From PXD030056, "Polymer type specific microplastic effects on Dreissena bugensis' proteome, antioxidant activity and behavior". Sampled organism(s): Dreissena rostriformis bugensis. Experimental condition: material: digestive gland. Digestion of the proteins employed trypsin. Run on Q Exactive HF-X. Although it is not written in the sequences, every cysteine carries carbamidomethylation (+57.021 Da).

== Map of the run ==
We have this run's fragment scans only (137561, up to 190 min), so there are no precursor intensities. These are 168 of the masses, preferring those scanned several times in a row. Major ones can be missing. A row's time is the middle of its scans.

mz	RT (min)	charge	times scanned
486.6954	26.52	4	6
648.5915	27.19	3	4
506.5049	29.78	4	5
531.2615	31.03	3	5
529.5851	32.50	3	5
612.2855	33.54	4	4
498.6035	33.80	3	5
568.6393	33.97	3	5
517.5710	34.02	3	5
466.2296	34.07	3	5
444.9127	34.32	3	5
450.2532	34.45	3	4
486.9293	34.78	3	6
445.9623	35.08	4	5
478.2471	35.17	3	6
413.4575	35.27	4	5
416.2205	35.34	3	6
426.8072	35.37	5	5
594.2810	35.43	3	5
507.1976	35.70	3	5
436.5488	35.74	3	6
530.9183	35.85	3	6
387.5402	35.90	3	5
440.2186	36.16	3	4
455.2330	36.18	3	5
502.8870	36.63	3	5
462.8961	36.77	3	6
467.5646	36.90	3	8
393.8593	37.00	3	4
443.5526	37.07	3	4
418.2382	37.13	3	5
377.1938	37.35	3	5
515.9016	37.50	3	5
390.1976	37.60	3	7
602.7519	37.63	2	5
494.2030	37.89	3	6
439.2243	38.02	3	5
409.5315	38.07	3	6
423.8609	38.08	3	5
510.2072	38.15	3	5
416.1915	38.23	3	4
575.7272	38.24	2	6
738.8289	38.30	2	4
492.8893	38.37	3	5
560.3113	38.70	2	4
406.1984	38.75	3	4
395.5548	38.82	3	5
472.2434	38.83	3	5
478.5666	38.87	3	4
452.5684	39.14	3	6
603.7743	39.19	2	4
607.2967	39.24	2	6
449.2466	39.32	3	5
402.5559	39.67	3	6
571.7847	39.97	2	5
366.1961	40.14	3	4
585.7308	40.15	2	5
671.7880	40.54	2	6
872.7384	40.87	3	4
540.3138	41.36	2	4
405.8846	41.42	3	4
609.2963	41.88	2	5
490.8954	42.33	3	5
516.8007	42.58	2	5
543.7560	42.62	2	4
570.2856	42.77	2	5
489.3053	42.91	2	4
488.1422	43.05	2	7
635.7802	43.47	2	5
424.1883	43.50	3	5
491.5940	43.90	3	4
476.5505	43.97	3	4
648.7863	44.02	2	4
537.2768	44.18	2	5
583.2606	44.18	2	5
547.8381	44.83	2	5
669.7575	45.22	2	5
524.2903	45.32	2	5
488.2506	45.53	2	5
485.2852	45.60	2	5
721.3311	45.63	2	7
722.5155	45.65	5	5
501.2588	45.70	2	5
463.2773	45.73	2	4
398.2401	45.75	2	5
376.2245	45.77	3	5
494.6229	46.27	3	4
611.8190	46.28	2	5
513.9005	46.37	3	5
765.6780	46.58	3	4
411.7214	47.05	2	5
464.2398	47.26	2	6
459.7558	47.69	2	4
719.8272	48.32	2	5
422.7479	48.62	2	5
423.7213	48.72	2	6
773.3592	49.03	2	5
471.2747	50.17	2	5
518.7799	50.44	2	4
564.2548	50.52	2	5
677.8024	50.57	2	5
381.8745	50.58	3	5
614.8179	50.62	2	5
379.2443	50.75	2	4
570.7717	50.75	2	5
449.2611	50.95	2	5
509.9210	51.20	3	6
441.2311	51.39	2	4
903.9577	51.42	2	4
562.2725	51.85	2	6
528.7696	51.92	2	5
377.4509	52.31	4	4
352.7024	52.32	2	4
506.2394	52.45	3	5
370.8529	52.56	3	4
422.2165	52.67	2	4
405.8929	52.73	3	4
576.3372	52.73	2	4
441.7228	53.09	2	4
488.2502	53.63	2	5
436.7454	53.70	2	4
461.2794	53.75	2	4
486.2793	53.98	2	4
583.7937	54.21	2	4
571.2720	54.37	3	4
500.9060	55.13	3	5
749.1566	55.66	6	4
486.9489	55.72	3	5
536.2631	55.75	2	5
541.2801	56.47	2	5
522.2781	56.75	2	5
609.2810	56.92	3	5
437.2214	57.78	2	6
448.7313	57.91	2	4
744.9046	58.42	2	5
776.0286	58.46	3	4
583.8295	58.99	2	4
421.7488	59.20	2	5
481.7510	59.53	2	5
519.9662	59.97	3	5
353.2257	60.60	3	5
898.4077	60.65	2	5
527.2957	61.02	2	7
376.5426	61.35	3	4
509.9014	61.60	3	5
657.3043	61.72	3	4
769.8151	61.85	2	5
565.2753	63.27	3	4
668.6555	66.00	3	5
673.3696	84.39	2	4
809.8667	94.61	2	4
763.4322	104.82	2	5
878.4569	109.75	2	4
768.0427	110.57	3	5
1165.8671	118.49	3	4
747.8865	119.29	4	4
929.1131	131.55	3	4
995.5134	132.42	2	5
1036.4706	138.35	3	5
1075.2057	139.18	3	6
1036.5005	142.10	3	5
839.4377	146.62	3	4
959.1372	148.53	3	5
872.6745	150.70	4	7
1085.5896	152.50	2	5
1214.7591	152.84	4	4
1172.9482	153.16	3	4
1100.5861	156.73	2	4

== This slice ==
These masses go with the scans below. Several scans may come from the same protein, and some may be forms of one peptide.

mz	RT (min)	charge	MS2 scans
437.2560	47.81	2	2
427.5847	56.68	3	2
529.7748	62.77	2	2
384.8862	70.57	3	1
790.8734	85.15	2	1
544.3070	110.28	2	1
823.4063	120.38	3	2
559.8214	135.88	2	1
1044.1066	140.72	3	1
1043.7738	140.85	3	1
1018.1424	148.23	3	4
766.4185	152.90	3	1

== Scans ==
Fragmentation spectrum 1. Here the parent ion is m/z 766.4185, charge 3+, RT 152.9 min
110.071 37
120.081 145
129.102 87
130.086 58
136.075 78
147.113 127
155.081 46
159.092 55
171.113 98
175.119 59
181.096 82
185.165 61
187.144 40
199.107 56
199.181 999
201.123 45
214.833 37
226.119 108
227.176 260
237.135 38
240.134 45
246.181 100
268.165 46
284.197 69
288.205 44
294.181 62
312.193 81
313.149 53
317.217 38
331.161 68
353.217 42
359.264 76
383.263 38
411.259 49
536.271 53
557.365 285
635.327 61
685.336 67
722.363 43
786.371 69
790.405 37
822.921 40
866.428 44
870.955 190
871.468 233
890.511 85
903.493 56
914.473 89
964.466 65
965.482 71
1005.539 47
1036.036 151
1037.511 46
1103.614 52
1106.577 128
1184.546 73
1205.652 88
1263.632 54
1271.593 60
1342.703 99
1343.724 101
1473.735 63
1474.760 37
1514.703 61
Proposed sequence: IIGSVSPGLMHVTDWFPTLVK, probability 0.99
From: Sulfatase N-terminal domain-containing protein (DPMN_082370, A0A9D3Y7I1, Dreissena polymorpha)
Annotation: 147.113 = y1 | 246.181 = y2 | 359.264 = y3 | 557.365 = y5 | 890.511 = y7 | 1005.539 = y8 | 1106.577 = y9 | 1205.652 = y10 | 1342.703 = y11 | 914.473 = y16^2+ | 1036.036 = y19^2+ | 227.176 = b2 | 284.197 = b3 | 129.102 = y1-18 | 130.086 = y1-17 | 353.217 = b4-18 | 199.181 = a2 | 155.081 = internal PG | 171.113 = internal IG | 181.096 = internal PT-18 | 199.107 = internal PT | 201.123 = internal VT | 237.135 = internal HV | 268.165 = internal PGL | 294.181 = internal PTL-18 | 312.193 = internal PTL | 331.161 = internal GSVS | 411.259 = internal PTLV | 110.071 = imm(H) | 120.081 = imm(F) | 159.092 = imm(W)

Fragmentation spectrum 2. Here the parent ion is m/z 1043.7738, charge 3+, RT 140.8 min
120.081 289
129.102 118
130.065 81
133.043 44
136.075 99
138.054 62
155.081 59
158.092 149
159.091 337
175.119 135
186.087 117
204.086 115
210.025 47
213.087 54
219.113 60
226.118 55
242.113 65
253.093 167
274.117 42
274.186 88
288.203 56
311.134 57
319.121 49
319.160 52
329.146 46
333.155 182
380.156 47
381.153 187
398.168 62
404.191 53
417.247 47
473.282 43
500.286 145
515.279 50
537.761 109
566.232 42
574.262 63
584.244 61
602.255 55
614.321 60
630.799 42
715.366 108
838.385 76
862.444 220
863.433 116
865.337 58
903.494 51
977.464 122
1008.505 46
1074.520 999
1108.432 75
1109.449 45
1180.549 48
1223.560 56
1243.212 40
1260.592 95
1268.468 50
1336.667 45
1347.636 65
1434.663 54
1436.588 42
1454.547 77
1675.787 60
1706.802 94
Proposed sequence: NKDGGDYDGWCWPGSSSWPDFTNPEVR, probability 0.99
From: Glycoside hydrolase family 31 TIM barrel domain-containing protein (DPMN_094359, A0A9D4L4M4, Dreissena polymorpha)
Annotation: 175.119 = y1 | 274.186 = y2 | 500.286 = y4 | 614.321 = y5 | 715.366 = y6 | 862.444 = y7 | 977.464 = y8 | 1074.520 = y9 | 537.761 = y9^2+ | 1260.592 = y10 | 630.799 = y10^2+ | 1347.636 = y11 | 1434.663 = y12 | 1675.787 = y15 | 838.385 = y15^2+ | 865.337 = b8 | 1108.432 = b10 | 1268.468 = b11 | 1454.547 = b12 | 158.092 = y1-17 | 226.118 = b2-17 | 398.168 = b4-17 | 155.081 = internal PG | 213.087 = internal PD | 242.113 = internal PGS | 274.117 = internal SW | 329.146 = internal PGSS | 602.255 = internal PGSSSW | 120.081 = imm(F) | 133.043 = imm(C(cam)) | 136.075 = imm(Y) | 159.091 = imm(W)

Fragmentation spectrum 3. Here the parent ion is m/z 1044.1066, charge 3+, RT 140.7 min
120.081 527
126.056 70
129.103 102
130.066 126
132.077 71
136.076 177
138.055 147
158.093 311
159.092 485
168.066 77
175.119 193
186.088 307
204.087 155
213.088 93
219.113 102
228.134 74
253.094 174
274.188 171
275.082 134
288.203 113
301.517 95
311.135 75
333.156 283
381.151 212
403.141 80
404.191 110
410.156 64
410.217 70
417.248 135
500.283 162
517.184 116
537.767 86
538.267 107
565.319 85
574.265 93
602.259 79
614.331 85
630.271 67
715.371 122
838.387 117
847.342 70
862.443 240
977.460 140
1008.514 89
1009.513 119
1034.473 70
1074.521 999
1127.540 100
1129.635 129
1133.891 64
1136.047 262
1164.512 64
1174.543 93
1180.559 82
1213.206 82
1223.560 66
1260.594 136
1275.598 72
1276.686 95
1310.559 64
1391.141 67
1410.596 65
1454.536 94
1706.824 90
Proposed sequence: NKDGGDYDGWCWPGSSSWPDFTNPEVR picked at isotope +1, probability 0.90
From: Glycoside hydrolase family 31 TIM barrel domain-containing protein (DPMN_094359, A0A9D4L4M4, Dreissena polymorpha)
Annotation: 175.119 = y1 | 274.188 = y2 | 500.283 = y4 | 614.331 = y5 | 715.371 = y6 | 862.443 = y7 | 977.460 = y8 | 1074.521 = y9 | 537.767 = y9^2+ | 1260.594 = y10 | 838.387 = y15^2+ | 1454.536 = b12 | 158.093 = y1-17 | 213.088 = internal PD | 602.259 = internal PGSSSW | 120.081 = imm(F) | 136.076 = imm(Y) | 159.092 = imm(W) | 538.267 = y9^2+ iso1

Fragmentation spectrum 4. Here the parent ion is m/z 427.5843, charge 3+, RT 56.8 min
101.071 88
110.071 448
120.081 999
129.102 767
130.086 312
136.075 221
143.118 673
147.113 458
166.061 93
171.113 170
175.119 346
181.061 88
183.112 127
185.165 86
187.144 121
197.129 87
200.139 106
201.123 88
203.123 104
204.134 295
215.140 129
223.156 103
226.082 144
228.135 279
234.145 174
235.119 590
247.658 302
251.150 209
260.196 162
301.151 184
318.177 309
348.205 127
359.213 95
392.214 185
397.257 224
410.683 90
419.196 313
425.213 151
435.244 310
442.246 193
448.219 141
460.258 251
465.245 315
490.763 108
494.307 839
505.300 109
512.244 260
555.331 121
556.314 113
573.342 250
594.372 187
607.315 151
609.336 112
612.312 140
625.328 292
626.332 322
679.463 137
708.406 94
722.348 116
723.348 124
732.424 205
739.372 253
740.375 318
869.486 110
Proposed sequence: KMVTIVDPHLK, probability 0.99
From: Glycoside hydrolase family 31 TIM barrel domain-containing protein (DPMN_094359, A0A9D4L4M4, Dreissena polymorpha)
Annotation: 147.113 = y1 | 260.196 = y2 | 397.257 = y3 | 494.307 = y4 | 247.658 = y4^2+ | 609.336 = y5 | 708.406 = y6 | 359.213 = b3 | 460.258 = b4 | 573.342 = b5 | 129.102 = y1-18 | 130.086 = y1-17 | 442.246 = b4-18 | 555.331 = b5-18 | 556.314 = b5-17 | 348.205 = internal PHL | 110.071 = imm(H)

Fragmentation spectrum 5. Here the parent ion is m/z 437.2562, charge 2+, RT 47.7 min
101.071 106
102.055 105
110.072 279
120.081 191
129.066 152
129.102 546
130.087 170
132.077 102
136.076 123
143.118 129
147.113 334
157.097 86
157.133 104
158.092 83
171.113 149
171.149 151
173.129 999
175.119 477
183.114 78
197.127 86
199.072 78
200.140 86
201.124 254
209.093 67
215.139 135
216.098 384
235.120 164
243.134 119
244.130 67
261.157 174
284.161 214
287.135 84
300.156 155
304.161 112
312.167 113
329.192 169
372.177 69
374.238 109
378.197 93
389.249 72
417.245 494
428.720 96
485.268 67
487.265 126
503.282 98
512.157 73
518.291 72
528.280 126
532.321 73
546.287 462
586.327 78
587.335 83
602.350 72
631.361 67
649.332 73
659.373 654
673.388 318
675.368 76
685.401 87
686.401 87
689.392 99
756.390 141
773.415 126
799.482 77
Proposed sequence: TVAVELNK, probability 0.98
From: COMM domain-containing protein (DPMN_116759, A0A9D4KNN5, Dreissena polymorpha)
Annotation: 147.113 = y1 | 261.157 = y2 | 374.238 = y3 | 503.282 = y4 | 602.350 = y5 | 673.388 = y6 | 201.124 = b2 | 129.102 = y1-18 | 130.087 = y1-17 | 244.130 = y2-17 | 485.268 = y4-18 | 183.114 = b2-18 | 173.129 = a2 | 300.156 = internal AVE | 102.055 = imm(E)
Another precursor seems to contribute: NCPHIVVGTPGR [z=3] - 175.119 = y1 | 329.192 = y3 | 487.265 = y5 | 586.327 = y6 | 685.401 = y7

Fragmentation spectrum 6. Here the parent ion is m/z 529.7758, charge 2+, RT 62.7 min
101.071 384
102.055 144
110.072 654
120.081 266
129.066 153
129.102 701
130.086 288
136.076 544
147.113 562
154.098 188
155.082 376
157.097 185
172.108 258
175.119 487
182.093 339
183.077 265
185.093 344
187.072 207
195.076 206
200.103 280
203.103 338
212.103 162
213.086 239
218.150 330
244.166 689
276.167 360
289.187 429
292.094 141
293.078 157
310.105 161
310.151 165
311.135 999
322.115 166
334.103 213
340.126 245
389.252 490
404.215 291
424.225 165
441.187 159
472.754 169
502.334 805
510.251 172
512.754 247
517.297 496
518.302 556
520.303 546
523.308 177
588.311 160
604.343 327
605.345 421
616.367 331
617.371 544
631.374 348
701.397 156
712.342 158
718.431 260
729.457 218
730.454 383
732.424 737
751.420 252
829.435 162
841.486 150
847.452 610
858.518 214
Proposed sequence: NPDTELLTR, probability 0.99
From: Glycoside hydrolase family 31 TIM barrel domain-containing protein (DPMN_094359, A0A9D4L4M4, Dreissena polymorpha)
Annotation: 175.119 = y1 | 276.167 = y2 | 389.252 = y3 | 502.334 = y4 | 631.374 = y5 | 732.424 = y6 | 847.452 = y7 | 424.225 = y7^2+ | 472.754 = y8^2+ | 212.103 = b2 | 829.435 = y7-18 | 195.076 = b2-17 | 310.105 = b3-17 | 102.055 = imm(E)

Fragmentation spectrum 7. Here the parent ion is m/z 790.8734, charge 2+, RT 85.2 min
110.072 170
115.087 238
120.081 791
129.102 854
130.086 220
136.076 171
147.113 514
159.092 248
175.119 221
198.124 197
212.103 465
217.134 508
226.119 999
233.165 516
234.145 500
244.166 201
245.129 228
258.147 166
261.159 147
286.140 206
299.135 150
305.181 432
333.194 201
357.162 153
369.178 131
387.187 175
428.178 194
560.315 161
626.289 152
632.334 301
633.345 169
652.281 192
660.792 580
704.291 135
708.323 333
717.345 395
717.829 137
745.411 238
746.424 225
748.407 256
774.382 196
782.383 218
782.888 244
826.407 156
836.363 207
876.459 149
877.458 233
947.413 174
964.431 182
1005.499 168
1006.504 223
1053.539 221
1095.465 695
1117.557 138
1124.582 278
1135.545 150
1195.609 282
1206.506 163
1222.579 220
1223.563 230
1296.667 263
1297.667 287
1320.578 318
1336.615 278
Proposed sequence: FPNSEEMINNVASK picked at isotope +1, probability 0.90 / FPN[+0.9840]SEEMINNVASK, probability 0.10
A deamidated peptide is hard to tell from a heavier isotope of the unmodified one.
From: Glycoside hydrolase family 31 TIM barrel domain-containing protein (DPMN_094359, A0A9D4L4M4, Dreissena polymorpha)
Annotation (best match): 147.113 = y1 | 234.145 = y2 | 305.181 = y3 | 632.334 = y6 | 745.411 = y7 | 876.459 = y8 | 1005.499 = y9 | 245.129 = b2 | 704.291 = b6 | 129.102 = y1-18 | 130.086 = y1-17 | 708.323 = y13-17^2+ | 217.134 = a2 | 258.147 = internal VAS | 299.135 = internal PNS | 428.178 = internal PNSE | 120.081 = imm(F) | 877.458 = y8 iso1 | 1006.504 = y9 iso1

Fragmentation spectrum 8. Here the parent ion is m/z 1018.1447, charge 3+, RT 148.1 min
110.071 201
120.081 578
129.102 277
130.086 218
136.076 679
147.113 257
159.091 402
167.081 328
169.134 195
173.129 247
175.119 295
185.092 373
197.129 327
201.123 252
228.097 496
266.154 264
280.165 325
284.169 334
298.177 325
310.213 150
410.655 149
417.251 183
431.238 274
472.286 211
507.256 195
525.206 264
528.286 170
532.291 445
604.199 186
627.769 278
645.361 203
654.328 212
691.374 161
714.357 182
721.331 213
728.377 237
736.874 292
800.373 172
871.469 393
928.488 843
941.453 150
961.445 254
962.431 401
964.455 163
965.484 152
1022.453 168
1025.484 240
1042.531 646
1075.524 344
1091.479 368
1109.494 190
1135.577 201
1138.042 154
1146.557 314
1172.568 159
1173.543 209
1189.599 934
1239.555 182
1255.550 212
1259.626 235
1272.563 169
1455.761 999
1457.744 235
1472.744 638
Proposed sequence: GSTPSLFTWNDMNEPSVFNGPEITFHK, probability 0.90
From: Glycoside hydrolase family 31 TIM barrel domain-containing protein (DPMN_094359, A0A9D4L4M4, Dreissena polymorpha)
Annotation: 147.113 = y1 | 284.169 = y2 | 431.238 = y3 | 532.291 = y4 | 645.361 = y5 | 871.469 = y7 | 928.488 = y8 | 1042.531 = y9 | 1189.599 = y10 | 1472.744 = y13 | 736.874 = y13^2+ | 129.102 = y1-18 | 130.086 = y1-17 | 1172.568 = y10-17 | 728.377 = y13-17^2+ | 1173.543 = y20-17^2+ | 228.097 = b3-18 | 280.165 = internal PSL-18 | 298.177 = internal PSL | 110.071 = imm(H) | 120.081 = imm(F) | 159.091 = imm(W)

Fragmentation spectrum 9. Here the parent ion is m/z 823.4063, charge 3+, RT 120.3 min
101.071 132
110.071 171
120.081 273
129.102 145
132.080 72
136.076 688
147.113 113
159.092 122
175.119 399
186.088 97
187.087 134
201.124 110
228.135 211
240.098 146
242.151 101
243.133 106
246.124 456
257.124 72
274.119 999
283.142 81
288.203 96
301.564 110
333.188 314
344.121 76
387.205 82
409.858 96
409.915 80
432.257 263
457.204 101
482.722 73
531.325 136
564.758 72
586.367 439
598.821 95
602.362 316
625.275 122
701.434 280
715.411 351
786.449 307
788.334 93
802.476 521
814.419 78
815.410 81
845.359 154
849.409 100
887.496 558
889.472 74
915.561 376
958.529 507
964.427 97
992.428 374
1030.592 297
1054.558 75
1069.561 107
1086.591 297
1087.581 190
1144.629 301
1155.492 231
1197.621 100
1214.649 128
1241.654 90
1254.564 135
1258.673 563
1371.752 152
Proposed sequence: no confident match

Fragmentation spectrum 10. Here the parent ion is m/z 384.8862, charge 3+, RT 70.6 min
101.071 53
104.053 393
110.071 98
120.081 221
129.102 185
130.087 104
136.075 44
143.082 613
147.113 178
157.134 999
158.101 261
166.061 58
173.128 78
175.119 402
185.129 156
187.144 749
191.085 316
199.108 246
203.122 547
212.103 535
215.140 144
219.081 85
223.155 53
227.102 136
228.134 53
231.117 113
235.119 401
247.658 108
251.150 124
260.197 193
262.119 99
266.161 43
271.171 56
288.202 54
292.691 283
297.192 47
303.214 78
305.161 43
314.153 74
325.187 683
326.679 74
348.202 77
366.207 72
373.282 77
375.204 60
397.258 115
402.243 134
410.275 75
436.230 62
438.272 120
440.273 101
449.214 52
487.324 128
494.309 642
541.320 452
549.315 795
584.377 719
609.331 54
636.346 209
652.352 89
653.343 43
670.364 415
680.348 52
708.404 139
Against scan 4, the neutral mass is about 128.09 Da lighter. Recurring here: scan 4's y1, y2, y3, y4, y4^2+, y5 and y6. Shifted by that mass: that scan's b3 to 231.117 (b2 here).
Proposed sequence: MVTIVDPHLK, probability 0.99
From: Glycoside hydrolase family 31 TIM barrel domain-containing protein (DPMN_094359, A0A9D4L4M4, Dreissena polymorpha)
Annotation: 147.113 = y1 | 260.197 = y2 | 397.258 = y3 | 494.309 = y4 | 247.658 = y4^2+ | 609.331 = y5 | 708.404 = y6 | 231.117 = b2 | 129.102 = y1-18 | 130.087 = y1-17 | 402.243 = y7-18^2+ | 314.153 = b3-18 | 203.122 = a2 | 348.202 = internal PHL | 449.214 = internal VDPH | 104.053 = imm(M) | 110.071 = imm(H)

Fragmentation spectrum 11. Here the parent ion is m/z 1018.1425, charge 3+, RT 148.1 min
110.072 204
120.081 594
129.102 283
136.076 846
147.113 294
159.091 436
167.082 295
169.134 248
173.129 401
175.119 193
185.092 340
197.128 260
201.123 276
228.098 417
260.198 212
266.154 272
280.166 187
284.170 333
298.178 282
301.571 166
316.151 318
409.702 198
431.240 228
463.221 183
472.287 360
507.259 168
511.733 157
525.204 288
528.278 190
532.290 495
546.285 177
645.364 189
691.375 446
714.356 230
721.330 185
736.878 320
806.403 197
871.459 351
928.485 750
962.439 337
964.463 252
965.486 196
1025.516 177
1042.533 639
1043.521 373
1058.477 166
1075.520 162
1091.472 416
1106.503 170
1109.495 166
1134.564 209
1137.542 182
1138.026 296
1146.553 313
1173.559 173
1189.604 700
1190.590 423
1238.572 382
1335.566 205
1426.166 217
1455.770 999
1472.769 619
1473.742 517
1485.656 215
The same precursor as scan 8 and at about the same time. The peaks in common include that scan's y4, y5, y7, y8, y9, y10, y13 and y13^2+.
Proposed sequence: GSTPSLFTWNDMNEPSVFNGPEITFHK, probability 0.90
From: Glycoside hydrolase family 31 TIM barrel domain-containing protein (DPMN_094359, A0A9D4L4M4, Dreissena polymorpha)
Annotation: 147.113 = y1 | 284.170 = y2 | 431.240 = y3 | 532.290 = y4 | 645.364 = y5 | 871.459 = y7 | 928.485 = y8 | 1042.533 = y9 | 1189.604 = y10 | 1472.769 = y13 | 736.878 = y13^2+ | 129.102 = y1-18 | 1025.516 = y9-17 | 228.098 = b3-18 | 280.166 = internal PSL-18 | 298.178 = internal PSL | 110.072 = imm(H) | 120.081 = imm(F) | 159.091 = imm(W)

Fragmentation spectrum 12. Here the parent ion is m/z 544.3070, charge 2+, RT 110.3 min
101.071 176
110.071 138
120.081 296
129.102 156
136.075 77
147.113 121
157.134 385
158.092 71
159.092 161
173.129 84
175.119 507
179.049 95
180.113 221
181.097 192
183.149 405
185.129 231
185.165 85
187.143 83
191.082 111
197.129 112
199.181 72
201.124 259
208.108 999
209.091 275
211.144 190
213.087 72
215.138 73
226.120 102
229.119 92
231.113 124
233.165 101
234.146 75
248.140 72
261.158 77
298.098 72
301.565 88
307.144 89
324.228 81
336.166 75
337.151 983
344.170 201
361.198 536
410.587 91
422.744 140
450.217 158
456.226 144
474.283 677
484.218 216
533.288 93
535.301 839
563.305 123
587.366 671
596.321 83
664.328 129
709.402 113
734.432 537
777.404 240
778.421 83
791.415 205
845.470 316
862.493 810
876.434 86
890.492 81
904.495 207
Proposed sequence: QPQFLIWR, probability 0.99
From: Uncharacterized protein (DPMN_188853, A0A9D4DTT3, Dreissena polymorpha)
Annotation: 175.119 = y1 | 361.198 = y2 | 474.283 = y3 | 587.366 = y4 | 734.432 = y5 | 862.493 = y6 | 226.120 = b2 | 158.092 = y1-17 | 344.170 = y2-17 | 845.470 = y6-17 | 208.108 = b2-18 | 209.091 = b2-17 | 336.166 = b3-18 | 337.151 = b3-17 | 484.218 = b4-17 | 596.321 = b5-18 | 709.402 = b6-18 | 101.071 = a1 | 535.301 = precursor-18^2+ | 233.165 = internal FL-28 | 261.158 = internal FL | 120.081 = imm(F) | 159.092 = imm(W)
Another precursor seems to contribute: ALLDLISESK [z=2] - 147.113 = y1 | 185.129 = b2 | 234.146 = y2 | 450.217 = y4 | 563.305 = y5 | 791.415 = y7 | 904.495 = y8

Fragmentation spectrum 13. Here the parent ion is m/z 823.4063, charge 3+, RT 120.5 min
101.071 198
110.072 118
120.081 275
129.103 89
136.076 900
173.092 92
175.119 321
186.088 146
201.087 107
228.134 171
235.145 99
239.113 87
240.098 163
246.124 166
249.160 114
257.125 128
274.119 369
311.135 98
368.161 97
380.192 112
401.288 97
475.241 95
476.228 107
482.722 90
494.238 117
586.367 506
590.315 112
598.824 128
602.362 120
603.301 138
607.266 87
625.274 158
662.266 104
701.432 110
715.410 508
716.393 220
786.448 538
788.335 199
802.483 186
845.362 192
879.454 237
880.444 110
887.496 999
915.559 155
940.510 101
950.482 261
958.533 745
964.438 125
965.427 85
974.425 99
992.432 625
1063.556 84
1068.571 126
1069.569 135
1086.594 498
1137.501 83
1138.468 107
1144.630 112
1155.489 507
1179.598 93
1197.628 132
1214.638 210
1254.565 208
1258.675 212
Proposed sequence: not identified

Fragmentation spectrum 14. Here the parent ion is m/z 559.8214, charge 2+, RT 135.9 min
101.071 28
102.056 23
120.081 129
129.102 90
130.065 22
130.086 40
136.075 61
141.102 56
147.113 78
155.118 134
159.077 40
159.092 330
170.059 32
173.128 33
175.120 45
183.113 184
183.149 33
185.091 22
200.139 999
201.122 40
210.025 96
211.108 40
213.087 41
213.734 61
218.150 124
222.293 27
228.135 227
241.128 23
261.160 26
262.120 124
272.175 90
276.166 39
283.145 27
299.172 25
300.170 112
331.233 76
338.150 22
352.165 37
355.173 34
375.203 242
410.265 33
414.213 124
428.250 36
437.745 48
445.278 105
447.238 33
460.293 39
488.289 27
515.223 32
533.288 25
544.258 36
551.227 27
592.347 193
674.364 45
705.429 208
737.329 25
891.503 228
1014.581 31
Proposed sequence: NLWLFNIAK, probability 0.99
From: Sulfatase N-terminal domain-containing protein (DPMN_082370, A0A9D3Y7I1, Dreissena polymorpha)
Annotation: 147.113 = y1 | 218.150 = y2 | 331.233 = y3 | 445.278 = y4 | 592.347 = y5 | 705.429 = y6 | 891.503 = y7 | 228.135 = b2 | 414.213 = b3 | 674.364 = b5 | 129.102 = y1-18 | 130.086 = y1-17 | 201.122 = y2-17 | 428.250 = y4-17 | 437.745 = y7-17^2+ | 211.108 = b2-17 | 200.139 = a2 | 261.160 = internal LF | 262.120 = internal FN | 272.175 = internal LW-28 | 299.172 = internal NIA | 300.170 = internal LW | 375.203 = internal LFN | 447.238 = internal WLF | 488.289 = internal LFNI | 120.081 = imm(F) | 159.092 = imm(W)

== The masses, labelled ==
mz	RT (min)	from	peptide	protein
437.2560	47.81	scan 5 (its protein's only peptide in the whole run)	TVAVELNK	COMM domain-containing protein (A0A9D4KNN5) (rests on one peptide)
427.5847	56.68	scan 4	KMVTIVDPHLK	Glycoside hydrolase family 31 TIM barrel domain-containing protein (A0A9D4L4M4)
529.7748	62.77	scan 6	NPDTELLTR	Glycoside hydrolase family 31 TIM barrel domain-containing protein (A0A9D4L4M4)
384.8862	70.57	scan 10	MVTIVDPHLK	Glycoside hydrolase family 31 TIM barrel domain-containing protein (A0A9D4L4M4)
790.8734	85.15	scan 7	FPNSEEMINNVASK picked at isotope +1	Glycoside hydrolase family 31 TIM barrel domain-containing protein (A0A9D4L4M4)
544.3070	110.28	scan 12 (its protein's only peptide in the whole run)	QPQFLIWR	Uncharacterized protein (A0A9D4DTT3) (rests on one peptide)
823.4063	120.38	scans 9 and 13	no label	-
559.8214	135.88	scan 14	NLWLFNIAK	Sulfatase N-terminal domain-containing protein (A0A9D3Y7I1)
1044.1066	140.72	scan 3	NKDGGDYDGWCWPGSSSWPDFTNPEVR picked at isotope +1	Glycoside hydrolase family 31 TIM barrel domain-containing protein (A0A9D4L4M4)
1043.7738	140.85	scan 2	NKDGGDYDGWCWPGSSSWPDFTNPEVR	Glycoside hydrolase family 31 TIM barrel domain-containing protein (A0A9D4L4M4)
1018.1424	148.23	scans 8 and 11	GSTPSLFTWNDMNEPSVFNGPEITFHK	Glycoside hydrolase family 31 TIM barrel domain-containing protein (A0A9D4L4M4)
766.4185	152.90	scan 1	IIGSVSPGLMHVTDWFPTLVK	Sulfatase N-terminal domain-containing protein (A0A9D3Y7I1)

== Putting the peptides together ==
- Scans 1 and 14: 2 peptides of Sulfatase N-terminal domain-containing protein (DPMN_082370, A0A9D3Y7I1, Dreissena polymorpha). These scans cover residues 328-348 and 450-458 of its 513 residues.
- Scans 2, 3, 4, 6, 7, 8, 10 and 11: 6 peptides of Glycoside hydrolase family 31 TIM barrel domain-containing protein (DPMN_094359, A0A9D4L4M4, Dreissena polymorpha). These scans cover residues 56-69, 72-82, 102-128, 142-168 and 264-272 of its 282 residues.